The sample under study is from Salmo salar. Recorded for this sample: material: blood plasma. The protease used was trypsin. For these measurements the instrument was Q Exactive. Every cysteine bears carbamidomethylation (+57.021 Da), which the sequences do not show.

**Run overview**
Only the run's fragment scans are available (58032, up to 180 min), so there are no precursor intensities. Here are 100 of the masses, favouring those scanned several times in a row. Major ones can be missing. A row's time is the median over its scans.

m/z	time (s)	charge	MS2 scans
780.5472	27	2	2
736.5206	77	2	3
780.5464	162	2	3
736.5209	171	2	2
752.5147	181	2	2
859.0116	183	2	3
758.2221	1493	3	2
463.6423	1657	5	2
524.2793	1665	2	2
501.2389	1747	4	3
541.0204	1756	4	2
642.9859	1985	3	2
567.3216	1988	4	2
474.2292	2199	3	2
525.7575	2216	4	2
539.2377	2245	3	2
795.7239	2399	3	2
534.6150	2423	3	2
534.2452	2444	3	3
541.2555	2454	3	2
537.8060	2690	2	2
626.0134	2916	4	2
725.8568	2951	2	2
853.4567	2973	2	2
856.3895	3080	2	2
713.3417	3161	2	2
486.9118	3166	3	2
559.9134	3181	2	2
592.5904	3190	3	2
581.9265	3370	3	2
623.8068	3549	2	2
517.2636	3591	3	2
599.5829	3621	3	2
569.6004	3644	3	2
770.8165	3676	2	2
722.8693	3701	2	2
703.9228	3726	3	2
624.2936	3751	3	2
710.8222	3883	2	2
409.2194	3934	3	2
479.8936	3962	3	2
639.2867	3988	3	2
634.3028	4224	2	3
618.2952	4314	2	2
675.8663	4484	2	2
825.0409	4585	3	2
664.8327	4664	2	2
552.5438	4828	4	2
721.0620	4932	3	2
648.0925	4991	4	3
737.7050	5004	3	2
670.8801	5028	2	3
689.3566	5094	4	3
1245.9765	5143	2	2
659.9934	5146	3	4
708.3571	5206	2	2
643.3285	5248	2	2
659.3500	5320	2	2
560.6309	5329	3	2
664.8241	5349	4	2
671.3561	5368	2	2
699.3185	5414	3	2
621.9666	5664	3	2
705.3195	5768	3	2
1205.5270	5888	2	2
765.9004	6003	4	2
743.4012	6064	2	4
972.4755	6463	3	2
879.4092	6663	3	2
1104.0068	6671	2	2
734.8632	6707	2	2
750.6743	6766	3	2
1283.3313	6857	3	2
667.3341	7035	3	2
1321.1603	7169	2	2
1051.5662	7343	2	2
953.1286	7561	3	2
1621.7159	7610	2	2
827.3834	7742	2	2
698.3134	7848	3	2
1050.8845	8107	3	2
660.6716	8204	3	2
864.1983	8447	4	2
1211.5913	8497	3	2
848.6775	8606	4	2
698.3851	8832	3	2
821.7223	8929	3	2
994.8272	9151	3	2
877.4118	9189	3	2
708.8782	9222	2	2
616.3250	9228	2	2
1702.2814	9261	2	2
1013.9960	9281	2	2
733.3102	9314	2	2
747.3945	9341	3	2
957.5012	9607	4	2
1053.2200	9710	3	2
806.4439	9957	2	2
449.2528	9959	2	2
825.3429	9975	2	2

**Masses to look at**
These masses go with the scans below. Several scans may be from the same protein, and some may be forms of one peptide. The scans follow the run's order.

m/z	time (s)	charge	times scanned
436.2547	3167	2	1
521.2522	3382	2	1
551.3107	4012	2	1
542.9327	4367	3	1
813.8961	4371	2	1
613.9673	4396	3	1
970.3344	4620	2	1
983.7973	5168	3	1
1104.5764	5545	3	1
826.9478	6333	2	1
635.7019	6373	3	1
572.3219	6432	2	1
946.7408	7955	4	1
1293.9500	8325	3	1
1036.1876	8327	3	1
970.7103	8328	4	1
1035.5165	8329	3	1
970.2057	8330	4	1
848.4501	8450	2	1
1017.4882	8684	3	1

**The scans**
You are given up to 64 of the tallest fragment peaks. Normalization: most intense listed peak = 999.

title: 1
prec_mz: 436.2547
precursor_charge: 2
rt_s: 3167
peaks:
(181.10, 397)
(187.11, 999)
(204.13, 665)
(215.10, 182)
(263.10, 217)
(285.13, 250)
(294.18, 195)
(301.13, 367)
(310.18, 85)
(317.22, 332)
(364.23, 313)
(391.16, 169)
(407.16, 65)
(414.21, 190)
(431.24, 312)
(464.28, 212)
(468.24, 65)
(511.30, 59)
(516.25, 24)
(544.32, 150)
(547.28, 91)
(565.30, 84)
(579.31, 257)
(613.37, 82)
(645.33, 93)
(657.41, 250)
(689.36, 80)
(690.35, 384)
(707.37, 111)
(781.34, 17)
Identified fragments:
* 187.11 = a2
* 215.10 = b2
* 294.18 = y2
* 310.18 = b3-H2O
* 364.23 = internal IIH
* 414.21 = y3-NH3
* 431.24 = y3
* 511.30 = internal IIHF
* 544.32 = y4
* 657.41 = y5
Possible identities:
1. DVIIHFK	very strong

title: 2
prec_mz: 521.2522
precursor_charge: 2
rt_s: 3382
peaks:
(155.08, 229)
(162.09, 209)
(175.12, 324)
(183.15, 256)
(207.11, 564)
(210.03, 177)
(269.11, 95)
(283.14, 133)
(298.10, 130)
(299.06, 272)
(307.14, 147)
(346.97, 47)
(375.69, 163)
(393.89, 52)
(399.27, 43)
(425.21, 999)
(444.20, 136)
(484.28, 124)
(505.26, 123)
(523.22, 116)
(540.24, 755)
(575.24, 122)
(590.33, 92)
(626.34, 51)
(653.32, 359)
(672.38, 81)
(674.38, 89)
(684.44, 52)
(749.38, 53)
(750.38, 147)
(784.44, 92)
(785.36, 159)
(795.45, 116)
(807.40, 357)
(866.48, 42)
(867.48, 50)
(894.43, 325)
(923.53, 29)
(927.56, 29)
Identified fragments:
* 155.08 = internal GP
* 175.12 = y1
* 207.11 = a2
* 375.69 = y6 2+
* 425.21 = y3
* 523.22 = y4-NH3
* 540.24 = y4
* 653.32 = y5
* 750.38 = y6
* 807.40 = y7
* 894.43 = y8
Possible identities:
1. FSGPLN[+0.9840]YSR	very strong

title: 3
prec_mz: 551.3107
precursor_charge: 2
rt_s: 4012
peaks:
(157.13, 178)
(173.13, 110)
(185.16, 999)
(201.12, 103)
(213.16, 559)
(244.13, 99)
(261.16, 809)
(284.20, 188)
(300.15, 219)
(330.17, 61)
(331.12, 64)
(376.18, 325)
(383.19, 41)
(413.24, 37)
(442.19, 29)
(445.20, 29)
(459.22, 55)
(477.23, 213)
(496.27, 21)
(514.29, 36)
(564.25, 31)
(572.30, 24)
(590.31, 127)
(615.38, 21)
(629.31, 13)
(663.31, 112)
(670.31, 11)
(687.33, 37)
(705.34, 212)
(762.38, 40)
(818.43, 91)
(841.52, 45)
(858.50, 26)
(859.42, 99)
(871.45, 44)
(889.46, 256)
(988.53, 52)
Identified fragments:
* 185.16 = a2
* 213.16 = b2
* 244.13 = y2-NH3
* 261.16 = y2
* 284.20 = b3
* 300.15 = internal AID
* 330.17 = internal DLT
* 331.12 = internal TN[+0.9840]N
* 376.18 = y3
* 413.24 = internal AIDL
* 445.20 = internal DLTN[+0.9840]
* 459.22 = y4-H2O
* 477.23 = y4
* 572.30 = y5-H2O
* 590.31 = y5
* 687.33 = y6-H2O
* 705.34 = y6
* 818.43 = y7
* 871.45 = y8-H2O
* 889.46 = y8
* 988.53 = y9
Possible identities:
1. LVAIDLTN[+0.9840]NK	strong

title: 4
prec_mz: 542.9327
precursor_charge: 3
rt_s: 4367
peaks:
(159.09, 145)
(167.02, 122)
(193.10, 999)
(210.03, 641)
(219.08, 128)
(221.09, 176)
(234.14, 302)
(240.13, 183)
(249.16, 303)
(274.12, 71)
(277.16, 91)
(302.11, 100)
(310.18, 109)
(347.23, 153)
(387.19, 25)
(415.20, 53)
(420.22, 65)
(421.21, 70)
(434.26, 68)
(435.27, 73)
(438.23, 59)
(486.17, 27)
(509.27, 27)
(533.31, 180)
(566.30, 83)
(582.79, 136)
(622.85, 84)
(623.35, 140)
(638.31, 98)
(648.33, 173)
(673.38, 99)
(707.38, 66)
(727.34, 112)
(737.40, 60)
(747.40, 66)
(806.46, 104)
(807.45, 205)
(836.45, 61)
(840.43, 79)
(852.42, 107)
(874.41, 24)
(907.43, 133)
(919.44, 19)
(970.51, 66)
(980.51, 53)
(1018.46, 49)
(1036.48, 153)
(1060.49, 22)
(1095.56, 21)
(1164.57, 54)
Identified fragments:
* 159.09 = imm W
* 193.10 = a2
* 221.09 = b2
* 234.14 = y2
* 249.16 = internal YL-CO
* 274.12 = internal DW-CO
* 277.16 = internal YL
* 302.11 = internal DW
* 347.23 = y3
* 415.20 = internal DWL
* 533.31 = y4
* 582.79 = y9 2+
* 638.31 = y10-H2O 2+
* 648.33 = y5
* 747.40 = y6
* 907.43 = y7
* 1018.46 = y8-H2O
* 1036.48 = y8
* 1164.57 = y9
Possible identities:
1. GYLEKECVDWLSK	very strong

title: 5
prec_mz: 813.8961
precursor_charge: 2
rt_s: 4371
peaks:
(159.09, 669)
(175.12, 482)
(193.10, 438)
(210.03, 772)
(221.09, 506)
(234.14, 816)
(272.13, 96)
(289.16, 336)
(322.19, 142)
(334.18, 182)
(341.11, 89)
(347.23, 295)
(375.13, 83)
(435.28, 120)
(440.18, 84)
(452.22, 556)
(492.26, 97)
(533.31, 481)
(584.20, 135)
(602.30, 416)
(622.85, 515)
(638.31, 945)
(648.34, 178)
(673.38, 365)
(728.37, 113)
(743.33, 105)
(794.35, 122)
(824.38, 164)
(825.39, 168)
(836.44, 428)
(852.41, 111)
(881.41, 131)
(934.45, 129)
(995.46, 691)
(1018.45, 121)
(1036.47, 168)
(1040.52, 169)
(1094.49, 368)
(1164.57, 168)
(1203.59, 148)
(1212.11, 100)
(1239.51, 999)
Same neutral mass as scan 4, at another charge and at about the same time. Shared peaks include that scan's b2, y2, y3, y4, y5, y8 and y9.
Identified fragments:
* 159.09 = imm W
* 193.10 = a2
* 221.09 = b2
* 234.14 = y2
* 334.18 = b3
* 347.23 = y3
* 375.13 = internal CVD
* 533.31 = y4
* 638.31 = y10-H2O 2+
* 648.34 = y5
* 1018.45 = y8-H2O
* 1036.47 = y8
* 1164.57 = y9
Possible identities:
1. GYLEKECVDWLSK	very strong

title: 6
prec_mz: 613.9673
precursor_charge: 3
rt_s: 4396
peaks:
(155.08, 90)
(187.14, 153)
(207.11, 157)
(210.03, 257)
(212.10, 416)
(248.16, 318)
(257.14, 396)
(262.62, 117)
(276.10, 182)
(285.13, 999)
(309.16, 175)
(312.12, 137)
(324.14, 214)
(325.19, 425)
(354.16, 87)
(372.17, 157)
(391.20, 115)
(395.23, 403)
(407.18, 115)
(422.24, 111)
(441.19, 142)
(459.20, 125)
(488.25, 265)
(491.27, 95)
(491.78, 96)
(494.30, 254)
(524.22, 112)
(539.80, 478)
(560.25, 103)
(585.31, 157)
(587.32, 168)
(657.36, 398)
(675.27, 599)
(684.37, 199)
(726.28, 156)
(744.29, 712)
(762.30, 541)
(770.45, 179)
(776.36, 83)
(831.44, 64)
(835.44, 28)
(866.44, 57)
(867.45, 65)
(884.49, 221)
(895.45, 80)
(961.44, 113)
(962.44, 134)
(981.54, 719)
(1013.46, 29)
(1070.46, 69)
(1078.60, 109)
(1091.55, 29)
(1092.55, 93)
Identified fragments:
* 212.10 = internal PN
* 248.16 = y2
* 257.14 = a2
* 285.13 = b2
* 309.16 = internal PPN
* 325.19 = internal PNI
* 354.16 = b3-H2O
* 372.17 = b3
* 391.20 = internal NIY
* 395.23 = y3
* 422.24 = internal PPNI
* 441.19 = b4-H2O
* 459.20 = b4
* 488.25 = internal PNIY
* 491.27 = y8 2+
* 491.78 = y8 2+ 13C
* 494.30 = y4
* 539.80 = y9 2+
* 560.25 = b5
* 585.31 = internal PPNIY
* 587.32 = internal PNIYV
* 657.36 = y5
* 675.27 = b6
* 684.37 = internal PPNIYV
* 744.29 = b7-H2O
* 762.30 = b7
* 770.45 = y6
* 884.49 = y7
* 981.54 = y8
* 1070.46 = b10
* 1078.60 = y9
Possible identities:
1. HFSSTDSPPNIYVFTK	very strong

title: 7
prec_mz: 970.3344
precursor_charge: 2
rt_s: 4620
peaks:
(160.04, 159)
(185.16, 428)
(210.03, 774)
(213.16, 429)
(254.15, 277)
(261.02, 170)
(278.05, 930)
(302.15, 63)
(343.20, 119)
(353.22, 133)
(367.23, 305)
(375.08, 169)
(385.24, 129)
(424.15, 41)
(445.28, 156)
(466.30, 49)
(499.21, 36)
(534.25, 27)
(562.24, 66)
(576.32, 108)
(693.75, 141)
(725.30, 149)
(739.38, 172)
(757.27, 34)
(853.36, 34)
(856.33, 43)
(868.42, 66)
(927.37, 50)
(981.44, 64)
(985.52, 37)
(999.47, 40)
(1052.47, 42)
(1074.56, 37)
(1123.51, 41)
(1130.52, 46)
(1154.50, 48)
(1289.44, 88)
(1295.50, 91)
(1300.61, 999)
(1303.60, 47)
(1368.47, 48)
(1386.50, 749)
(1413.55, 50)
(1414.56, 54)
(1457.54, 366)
Identified fragments: -
Possible identities: none found

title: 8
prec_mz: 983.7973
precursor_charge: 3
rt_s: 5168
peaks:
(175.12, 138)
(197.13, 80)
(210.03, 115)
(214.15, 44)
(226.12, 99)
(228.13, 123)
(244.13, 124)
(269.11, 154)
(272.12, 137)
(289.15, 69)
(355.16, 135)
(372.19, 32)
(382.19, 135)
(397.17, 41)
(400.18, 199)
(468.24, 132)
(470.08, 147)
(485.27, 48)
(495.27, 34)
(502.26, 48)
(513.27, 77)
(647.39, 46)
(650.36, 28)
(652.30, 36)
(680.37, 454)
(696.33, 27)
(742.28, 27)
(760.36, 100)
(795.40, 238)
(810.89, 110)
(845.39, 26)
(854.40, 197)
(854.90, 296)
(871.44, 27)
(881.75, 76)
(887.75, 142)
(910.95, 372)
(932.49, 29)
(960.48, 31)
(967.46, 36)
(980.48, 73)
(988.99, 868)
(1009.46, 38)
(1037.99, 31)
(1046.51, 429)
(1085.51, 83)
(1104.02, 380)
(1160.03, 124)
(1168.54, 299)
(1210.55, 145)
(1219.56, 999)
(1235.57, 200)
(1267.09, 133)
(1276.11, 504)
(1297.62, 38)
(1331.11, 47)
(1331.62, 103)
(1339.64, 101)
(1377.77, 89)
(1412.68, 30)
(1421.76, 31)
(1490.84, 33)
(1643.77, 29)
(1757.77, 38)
Identified fragments:
* 175.12 = y1
* 228.13 = internal VQ
* 244.13 = a3
* 272.12 = b3
* 372.19 = a4
* 400.18 = b4
* 485.27 = a5
* 513.27 = b5
* 680.37 = y5
* 696.33 = y11 2+
* 760.36 = y13 2+
* 795.40 = y6
* 810.89 = y14 2+
* 845.39 = y15-H2O 2+
* 854.40 = y15 2+
* 854.90 = y15 2+ 13C
* 910.95 = y16 2+
* 960.48 = y17 2+
* 980.48 = y18-NH3 2+
* 988.99 = y18 2+
* 1037.99 = y19-NH3 2+
* 1046.51 = y19 2+
* 1104.02 = y20 2+
* 1160.03 = y21-NH3 2+
* 1168.54 = y21 2+
* 1210.55 = y22-NH3 2+
* 1235.57 = y10
* 1267.09 = y23-NH3 2+
* 1331.11 = y24-NH3 2+
* 1331.62 = y24-NH3 2+ 13C
* 1339.64 = y24 2+
Possible identities:
1. N[+0.9840]GVQLTEDDGVLSTGARPNNDDTYQIR	very strong

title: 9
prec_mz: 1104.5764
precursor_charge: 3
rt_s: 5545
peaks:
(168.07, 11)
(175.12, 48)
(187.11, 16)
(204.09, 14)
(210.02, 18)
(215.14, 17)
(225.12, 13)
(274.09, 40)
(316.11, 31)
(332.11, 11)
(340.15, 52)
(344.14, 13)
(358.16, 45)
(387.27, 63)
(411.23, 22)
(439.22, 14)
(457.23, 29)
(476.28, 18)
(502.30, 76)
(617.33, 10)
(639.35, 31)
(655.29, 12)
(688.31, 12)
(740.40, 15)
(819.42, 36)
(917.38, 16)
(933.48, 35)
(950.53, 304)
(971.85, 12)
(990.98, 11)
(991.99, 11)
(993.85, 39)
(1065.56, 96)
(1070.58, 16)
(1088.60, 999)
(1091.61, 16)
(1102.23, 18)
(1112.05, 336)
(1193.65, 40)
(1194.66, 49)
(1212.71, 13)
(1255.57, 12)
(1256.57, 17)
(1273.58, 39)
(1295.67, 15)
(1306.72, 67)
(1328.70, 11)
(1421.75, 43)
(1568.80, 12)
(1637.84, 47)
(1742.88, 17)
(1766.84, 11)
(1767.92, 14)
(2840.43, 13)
Identified fragments:
* 175.12 = y1
* 819.42 = b13 2+
* 1070.58 = y9-H2O
* 1088.60 = y9
* 1112.05 = b19 2+
* 1568.80 = b27 2+
* 1637.84 = b13
Possible identities:
1. IFNIRPYRYM[+15.9949]GPISQGEALGYLLPLQER selected as M+1	weak

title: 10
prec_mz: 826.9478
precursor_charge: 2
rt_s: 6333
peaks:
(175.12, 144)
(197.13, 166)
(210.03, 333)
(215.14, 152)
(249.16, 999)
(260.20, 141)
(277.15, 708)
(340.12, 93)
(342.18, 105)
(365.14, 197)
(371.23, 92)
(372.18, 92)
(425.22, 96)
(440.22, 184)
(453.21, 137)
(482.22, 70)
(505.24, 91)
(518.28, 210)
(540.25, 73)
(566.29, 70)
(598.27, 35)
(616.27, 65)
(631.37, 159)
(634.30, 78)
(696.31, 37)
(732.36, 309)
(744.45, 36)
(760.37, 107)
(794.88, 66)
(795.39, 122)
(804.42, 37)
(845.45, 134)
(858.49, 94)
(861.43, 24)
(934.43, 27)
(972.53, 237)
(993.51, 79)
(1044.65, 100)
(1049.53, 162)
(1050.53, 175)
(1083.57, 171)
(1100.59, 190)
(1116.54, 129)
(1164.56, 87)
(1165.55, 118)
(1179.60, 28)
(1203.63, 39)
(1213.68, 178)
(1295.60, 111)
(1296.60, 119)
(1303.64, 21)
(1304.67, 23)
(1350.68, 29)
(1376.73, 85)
Identified fragments:
* 249.16 = a2
* 260.20 = y2
* 277.15 = b2
* 342.18 = internal NNL
* 371.23 = y3-H2O
* 372.18 = internal IEE
* 440.22 = b3
* 518.28 = y4
* 631.37 = y5
* 744.45 = y6
* 795.39 = b6
* 858.49 = y7
* 972.53 = y8
* 1083.57 = y9-NH3
* 1100.59 = y9
* 1213.68 = y10
* 1376.73 = y11
Possible identities:
1. YLYLQNNLIEEIK	very strong

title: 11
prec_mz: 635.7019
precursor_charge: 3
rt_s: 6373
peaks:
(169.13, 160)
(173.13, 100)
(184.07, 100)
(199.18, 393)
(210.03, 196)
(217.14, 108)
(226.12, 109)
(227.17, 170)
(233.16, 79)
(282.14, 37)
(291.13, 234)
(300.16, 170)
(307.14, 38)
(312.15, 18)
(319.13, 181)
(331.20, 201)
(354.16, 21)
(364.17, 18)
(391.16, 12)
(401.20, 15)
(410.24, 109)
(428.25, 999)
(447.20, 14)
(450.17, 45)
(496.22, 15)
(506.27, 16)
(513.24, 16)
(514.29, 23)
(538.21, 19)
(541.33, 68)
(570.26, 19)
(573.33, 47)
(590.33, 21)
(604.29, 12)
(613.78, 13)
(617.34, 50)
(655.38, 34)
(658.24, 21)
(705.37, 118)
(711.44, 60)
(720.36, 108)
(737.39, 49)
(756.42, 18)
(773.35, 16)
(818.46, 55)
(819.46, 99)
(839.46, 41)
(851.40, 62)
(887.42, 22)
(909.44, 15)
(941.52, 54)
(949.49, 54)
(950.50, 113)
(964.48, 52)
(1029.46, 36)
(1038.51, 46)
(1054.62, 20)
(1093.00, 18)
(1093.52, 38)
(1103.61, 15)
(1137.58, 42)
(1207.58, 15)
Identified fragments:
* 199.18 = a2
* 227.17 = b2
* 282.14 = internal PPS
* 300.16 = internal EAV
* 331.20 = y3
* 401.20 = internal TEAV
* 410.24 = y4-H2O
* 428.25 = y4
* 496.22 = internal FSFN
* 541.33 = y5
* 590.33 = b5-H2O
* 711.44 = y7
* 839.46 = y15 2+
* 941.52 = y9
Possible identities:
1. ILFSFNKLTEAVIPPSK selected as M+1	strong

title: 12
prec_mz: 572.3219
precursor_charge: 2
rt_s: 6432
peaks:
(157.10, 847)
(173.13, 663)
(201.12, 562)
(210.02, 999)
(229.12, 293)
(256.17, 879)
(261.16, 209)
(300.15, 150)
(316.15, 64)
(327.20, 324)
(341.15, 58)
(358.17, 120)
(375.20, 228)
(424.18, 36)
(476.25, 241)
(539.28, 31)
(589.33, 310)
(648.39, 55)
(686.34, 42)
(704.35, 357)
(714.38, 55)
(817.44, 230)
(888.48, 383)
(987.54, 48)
Identified fragments:
* 157.10 = b1
* 201.12 = internal ID-CO
* 229.12 = internal ID
* 256.17 = b2
* 261.16 = y2
* 300.15 = internal AID
* 327.20 = b3
* 358.17 = y3-NH3
* 375.20 = y3
* 476.25 = y4
* 589.33 = y5
* 704.35 = y6
* 817.44 = y7
* 888.48 = y8
* 987.54 = y9
Possible identities:
1. [+43.0058]-LVAIDLTNNK	strong

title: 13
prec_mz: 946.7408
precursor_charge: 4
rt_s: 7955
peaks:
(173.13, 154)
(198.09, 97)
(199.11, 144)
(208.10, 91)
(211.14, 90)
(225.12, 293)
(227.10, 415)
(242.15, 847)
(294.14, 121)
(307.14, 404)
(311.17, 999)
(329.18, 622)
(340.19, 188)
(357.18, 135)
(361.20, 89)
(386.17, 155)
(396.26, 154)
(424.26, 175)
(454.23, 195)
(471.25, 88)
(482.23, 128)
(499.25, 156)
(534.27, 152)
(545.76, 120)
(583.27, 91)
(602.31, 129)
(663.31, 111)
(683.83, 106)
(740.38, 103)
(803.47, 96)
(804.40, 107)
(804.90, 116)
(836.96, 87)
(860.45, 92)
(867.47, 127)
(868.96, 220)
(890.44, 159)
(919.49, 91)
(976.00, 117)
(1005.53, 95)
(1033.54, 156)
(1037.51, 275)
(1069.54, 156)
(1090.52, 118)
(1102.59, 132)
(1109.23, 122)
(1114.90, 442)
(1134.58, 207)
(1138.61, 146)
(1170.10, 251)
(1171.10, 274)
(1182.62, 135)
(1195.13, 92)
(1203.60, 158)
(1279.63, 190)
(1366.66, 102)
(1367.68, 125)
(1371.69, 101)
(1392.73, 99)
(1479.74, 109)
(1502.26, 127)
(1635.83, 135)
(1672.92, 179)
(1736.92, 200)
Identified fragments:
* 199.11 = internal PE-CO
* 211.14 = internal IP
* 225.12 = b2-NH3
* 227.10 = internal PE
* 242.15 = b2
* 307.14 = y2
* 311.17 = b3-H2O
* 329.18 = b3
* 340.19 = internal IPE
* 357.18 = internal EIN
* 424.26 = b4-H2O
* 454.23 = internal PEIN
* 534.27 = y4
* 583.27 = internal PEINE
* 663.31 = y5
* 890.44 = y7
* 1037.51 = y8
* 1134.58 = b10-H2O
* 1195.13 = y19 2+
* 1279.63 = y10
* 1371.69 = y22-NH3 2+
* 1392.73 = y11
* 1635.83 = y13
Possible identities:
1. LQSIPEINEQLEHLYLQVNEINKFNLENICK selected as M+1	moderate
2. LQSIPEIN[+0.9840]EQLEHLYLQVNEINKFNLENICK	very weak

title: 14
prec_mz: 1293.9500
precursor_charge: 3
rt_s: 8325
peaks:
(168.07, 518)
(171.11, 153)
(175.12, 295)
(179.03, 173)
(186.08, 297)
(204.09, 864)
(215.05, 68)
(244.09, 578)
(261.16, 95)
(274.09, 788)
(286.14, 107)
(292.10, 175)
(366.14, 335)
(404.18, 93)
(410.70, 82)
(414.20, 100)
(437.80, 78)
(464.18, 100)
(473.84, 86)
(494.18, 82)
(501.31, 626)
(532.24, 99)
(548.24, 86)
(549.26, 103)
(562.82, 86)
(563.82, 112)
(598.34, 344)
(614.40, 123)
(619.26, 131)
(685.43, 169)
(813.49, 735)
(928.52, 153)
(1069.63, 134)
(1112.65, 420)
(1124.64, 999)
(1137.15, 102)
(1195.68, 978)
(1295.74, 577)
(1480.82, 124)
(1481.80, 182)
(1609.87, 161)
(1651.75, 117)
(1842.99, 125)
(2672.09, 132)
Identified fragments:
* 171.11 = b2
* 175.12 = y1
* 244.09 = internal DQ
* 261.16 = internal FL
* 286.14 = b3
* 414.20 = b4
* 494.18 = internal DQYS
* 501.31 = y4
* 562.82 = y10 2+
* 598.34 = y11 2+
* 614.40 = y5
* 685.43 = y6
* 813.49 = y7
* 928.52 = y8
* 1124.64 = y10
* 1195.68 = y11
* 1480.82 = y13
Possible identities:
1. GIDQYSYDGDDFLAFDDVTMQWVAPVDQALPTKR selected as M+3	weak
2. GIDQYSYDGDDFLAFDDVTMQ[+0.9840]WVAPVDQALPTKR selected as M+2	very weak

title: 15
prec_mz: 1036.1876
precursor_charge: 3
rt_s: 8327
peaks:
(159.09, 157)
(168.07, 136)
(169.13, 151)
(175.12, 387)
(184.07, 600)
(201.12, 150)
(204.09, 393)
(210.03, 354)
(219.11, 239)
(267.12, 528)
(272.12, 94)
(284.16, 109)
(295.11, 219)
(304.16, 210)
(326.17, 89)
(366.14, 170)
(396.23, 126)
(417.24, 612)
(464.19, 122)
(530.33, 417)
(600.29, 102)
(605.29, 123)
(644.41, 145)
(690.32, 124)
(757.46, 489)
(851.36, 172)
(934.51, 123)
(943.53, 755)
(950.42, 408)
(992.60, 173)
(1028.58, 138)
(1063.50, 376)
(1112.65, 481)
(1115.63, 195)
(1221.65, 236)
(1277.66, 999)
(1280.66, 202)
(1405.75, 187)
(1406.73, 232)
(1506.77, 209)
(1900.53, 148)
Identified fragments:
* 159.09 = imm W
* 175.12 = y1
* 201.12 = internal SL
* 267.12 = a2
* 295.11 = b2
* 304.16 = y2
* 366.14 = b3
* 417.24 = y3
* 464.19 = internal NYW
* 530.33 = y4
* 757.46 = y6
* 943.53 = y7
* 1277.66 = y10
* 1506.77 = y12
Possible identities:
1. YMAEEGKDLTLFSLTQGNYWNLLLER selected as M+2	strong

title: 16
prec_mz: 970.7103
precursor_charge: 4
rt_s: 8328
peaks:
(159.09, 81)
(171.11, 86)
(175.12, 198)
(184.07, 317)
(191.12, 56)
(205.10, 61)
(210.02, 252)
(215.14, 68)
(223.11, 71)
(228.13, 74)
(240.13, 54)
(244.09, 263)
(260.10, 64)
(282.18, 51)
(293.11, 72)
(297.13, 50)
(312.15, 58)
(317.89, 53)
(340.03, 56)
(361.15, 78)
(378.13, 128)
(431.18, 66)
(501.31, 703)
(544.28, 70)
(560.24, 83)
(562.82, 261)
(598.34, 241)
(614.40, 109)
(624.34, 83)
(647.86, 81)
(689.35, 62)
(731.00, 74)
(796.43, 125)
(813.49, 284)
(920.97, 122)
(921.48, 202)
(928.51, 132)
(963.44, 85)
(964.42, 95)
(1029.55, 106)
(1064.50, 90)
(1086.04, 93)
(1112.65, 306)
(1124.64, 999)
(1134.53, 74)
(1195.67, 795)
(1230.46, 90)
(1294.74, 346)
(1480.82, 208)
Identified fragments:
* 159.09 = imm W
* 171.11 = b2
* 175.12 = y1
* 244.09 = internal DQ
* 282.18 = internal ALP
* 312.15 = internal PVD
* 378.13 = internal DDF
* 501.31 = y4
* 560.24 = b5-NH3
* 562.82 = y10 2+
* 598.34 = y11 2+
* 614.40 = y5
* 796.43 = y14-H2O 2+
* 813.49 = y7
* 921.48 = y16 2+
* 1086.04 = y19 2+
* 1124.64 = y10
* 1195.67 = y11
* 1294.74 = y12
* 1480.82 = y13
Possible identities:
1. GIDQYSYDGDDFLAFDDVTMQ[+0.9840]WVAPVDQALPTKR selected as M+2	weak
2. GIDQYSYDGDDFLAFDDVTMQWVAPVDQALPTKR selected as M+3	weak

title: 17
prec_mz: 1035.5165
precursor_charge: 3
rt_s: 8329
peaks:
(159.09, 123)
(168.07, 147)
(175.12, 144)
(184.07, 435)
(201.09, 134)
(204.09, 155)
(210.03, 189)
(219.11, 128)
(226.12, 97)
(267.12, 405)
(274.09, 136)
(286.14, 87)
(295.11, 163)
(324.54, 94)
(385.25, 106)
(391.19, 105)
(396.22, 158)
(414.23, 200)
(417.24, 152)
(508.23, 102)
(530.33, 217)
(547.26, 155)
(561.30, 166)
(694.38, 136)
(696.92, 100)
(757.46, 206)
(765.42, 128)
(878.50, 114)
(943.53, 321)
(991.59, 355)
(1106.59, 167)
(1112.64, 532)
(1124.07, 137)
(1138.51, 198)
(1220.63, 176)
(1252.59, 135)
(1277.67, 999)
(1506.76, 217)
Identified fragments:
* 159.09 = imm W
* 175.12 = y1
* 201.09 = internal AE
* 267.12 = a2
* 295.11 = b2
* 414.23 = internal GKDL
* 417.24 = y3
* 530.33 = y4
* 757.46 = y6
* 943.53 = y7
* 1106.59 = y8
* 1138.51 = b10
* 1220.63 = y9
* 1277.67 = y10
* 1506.76 = y12
Possible identities:
1. YMAEEGKDLTLFSLTQGNYWNLLLER	strong

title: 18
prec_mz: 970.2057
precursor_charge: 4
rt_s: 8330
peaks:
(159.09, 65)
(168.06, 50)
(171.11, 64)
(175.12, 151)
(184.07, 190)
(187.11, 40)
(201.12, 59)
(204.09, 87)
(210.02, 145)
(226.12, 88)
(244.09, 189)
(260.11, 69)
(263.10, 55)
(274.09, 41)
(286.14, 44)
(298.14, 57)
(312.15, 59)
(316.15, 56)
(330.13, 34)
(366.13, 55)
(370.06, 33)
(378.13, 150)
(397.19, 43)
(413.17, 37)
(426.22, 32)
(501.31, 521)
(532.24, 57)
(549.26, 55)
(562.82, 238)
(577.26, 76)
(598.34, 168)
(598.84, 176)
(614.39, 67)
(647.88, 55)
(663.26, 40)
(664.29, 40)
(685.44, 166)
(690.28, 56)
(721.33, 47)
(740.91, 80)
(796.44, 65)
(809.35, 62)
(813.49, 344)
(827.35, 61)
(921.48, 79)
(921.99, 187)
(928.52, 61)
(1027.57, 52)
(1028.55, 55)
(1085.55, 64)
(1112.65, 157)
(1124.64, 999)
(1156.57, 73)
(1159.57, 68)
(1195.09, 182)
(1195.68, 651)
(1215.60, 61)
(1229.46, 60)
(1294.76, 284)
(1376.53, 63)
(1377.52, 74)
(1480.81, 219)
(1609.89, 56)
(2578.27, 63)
Identified fragments:
* 159.09 = imm W
* 171.11 = b2
* 175.12 = y1
* 201.12 = internal VT
* 244.09 = internal DQ
* 263.10 = internal DF
* 286.14 = b3
* 298.14 = internal DVT-H2O
* 312.15 = internal PVD
* 316.15 = internal DVT
* 330.13 = internal DDV
* 366.13 = internal SYD
* 378.13 = internal DDF
* 501.31 = y4
* 562.82 = y10 2+
* 577.26 = b5
* 598.34 = y11 2+
* 598.84 = y11 2+ 13C
* 614.39 = y5
* 647.88 = y12 2+
* 664.29 = b6
* 685.44 = y6
* 740.91 = y13 2+
* 796.44 = y14-H2O 2+
* 809.35 = b7-H2O
* 813.49 = y7
* 827.35 = b7
* 921.48 = y16 2+
* 928.52 = y8
* 1124.64 = y10
* 1159.57 = y20 2+
* 1195.09 = y21 2+
* 1195.68 = y11
* 1229.46 = b11
* 1294.76 = y12
* 1376.53 = b12
* 1377.52 = b12 13C
* 1480.81 = y13
* 1609.89 = y14
Possible identities:
1. GIDQYSYDGDDFLAFDDVTMQ[+0.9840]WVAPVDQALPTKR	strong

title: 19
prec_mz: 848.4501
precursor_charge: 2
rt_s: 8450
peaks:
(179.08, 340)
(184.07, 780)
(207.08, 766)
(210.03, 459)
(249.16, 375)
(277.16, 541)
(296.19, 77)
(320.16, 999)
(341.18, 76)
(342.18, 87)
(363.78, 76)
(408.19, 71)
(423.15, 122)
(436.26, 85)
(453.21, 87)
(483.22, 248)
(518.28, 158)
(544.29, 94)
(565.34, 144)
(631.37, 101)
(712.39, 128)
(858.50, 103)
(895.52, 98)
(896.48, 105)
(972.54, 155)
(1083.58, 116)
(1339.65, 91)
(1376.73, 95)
Compared with scan 10, the neutral mass is about 43.00 Da heavier. The peaks in common include scan 10's y4, y5, y7, y8 and y11. Shifted by that mass: that scan's b2 to 320.16, b3 to 483.22.
Identified fragments:
* 179.08 = a1
* 207.08 = b1
* 249.16 = internal LY-CO
* 277.16 = internal LY
* 320.16 = b2
* 342.18 = internal NNL
* 483.22 = b3
* 518.28 = y4
* 631.37 = y5
* 858.50 = y7
* 972.54 = y8
* 1083.58 = y9-NH3
* 1376.73 = y11
Possible identities:
1. [+43.0058]-YLYLQNNLIEEIK	strong

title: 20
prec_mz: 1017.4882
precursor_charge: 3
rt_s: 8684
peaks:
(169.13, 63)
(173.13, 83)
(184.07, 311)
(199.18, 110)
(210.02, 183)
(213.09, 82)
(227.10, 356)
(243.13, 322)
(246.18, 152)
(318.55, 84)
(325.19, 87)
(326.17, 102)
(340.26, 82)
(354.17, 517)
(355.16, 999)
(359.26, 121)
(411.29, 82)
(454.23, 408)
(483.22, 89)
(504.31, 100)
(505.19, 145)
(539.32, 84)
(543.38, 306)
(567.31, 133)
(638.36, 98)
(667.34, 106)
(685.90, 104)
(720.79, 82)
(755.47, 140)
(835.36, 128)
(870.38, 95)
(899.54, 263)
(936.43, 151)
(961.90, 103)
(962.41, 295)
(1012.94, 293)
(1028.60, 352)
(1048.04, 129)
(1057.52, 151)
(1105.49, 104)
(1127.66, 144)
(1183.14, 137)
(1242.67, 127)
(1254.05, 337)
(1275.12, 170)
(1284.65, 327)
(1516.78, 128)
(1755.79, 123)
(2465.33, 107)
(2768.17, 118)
Identified fragments: -
Possible identities: none found

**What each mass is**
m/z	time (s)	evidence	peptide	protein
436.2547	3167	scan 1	DVIIHFK	Sasa-ZBA
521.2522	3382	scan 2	FSGPLN[+0.9840]YSR	lum
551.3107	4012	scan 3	LVAIDLTN[+0.9840]NK	lum
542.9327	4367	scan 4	GYLEKECVDWLSK	Sasa-ZBA
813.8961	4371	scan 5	GYLEKECVDWLSK	Sasa-ZBA
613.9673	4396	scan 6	HFSSTDSPPNIYVFTK	Sasa-ZBA
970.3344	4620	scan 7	not assigned	-
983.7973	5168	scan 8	N[+0.9840]GVQLTEDDGVLSTGARPNNDDTYQIR	Sasa-ZBA
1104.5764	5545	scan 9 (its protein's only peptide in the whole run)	IFNIRPYRYM[+15.9949]GPISQGEALGYLLPLQER selected as M+1 (uncertain)	Leukocyte cell-derived chemotaxin-2-like (A0A1S3LN43), if the peptide is right (rests on one peptide)
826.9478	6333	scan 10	YLYLQNNLIEEIK	lum
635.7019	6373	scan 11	ILFSFNKLTEAVIPPSK selected as M+1	lum
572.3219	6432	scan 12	[+43.0058]-LVAIDLTNNK	lum
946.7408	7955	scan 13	LQSIPEINEQLEHLYLQVNEINKFNLENICK selected as M+1 (modification uncertain)	lum
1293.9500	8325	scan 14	GIDQYSYDGDDFLAFDDVTMQWVAPVDQALPTKR selected as M+3 (uncertain)	Sasa-ZBA
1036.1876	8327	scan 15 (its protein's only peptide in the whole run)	YMAEEGKDLTLFSLTQGNYWNLLLER selected as M+2	JELT (rests on one peptide)
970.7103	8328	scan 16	GIDQYSYDGDDFLAFDDVTMQ[+0.9840]WVAPVDQALPTKR selected as M+2 (uncertain)	Sasa-ZBA
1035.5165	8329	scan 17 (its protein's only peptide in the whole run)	YMAEEGKDLTLFSLTQGNYWNLLLER	JELT (rests on one peptide)
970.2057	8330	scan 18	GIDQYSYDGDDFLAFDDVTMQ[+0.9840]WVAPVDQALPTKR	Sasa-ZBA
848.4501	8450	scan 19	[+43.0058]-YLYLQNNLIEEIK	lum
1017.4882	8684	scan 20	not assigned	-

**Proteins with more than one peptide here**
- Scans 1, 4, 5, 6, 8, 14, 16 and 18: 5 peptides of MHC class I antigen (Sasa-ZBA, D0UGE1). These scans cover residues 138-171, 185-197, 205-220, 241-247 and 249-275 of its 346 residues.
- Scans 2, 3, 10, 11, 12, 13 and 19: 5 peptides of Lumican (lum, A0A1S3N0Y4). These scans cover residues 89-101, 141-157, 208-217 and 288-327 of its 360 residues.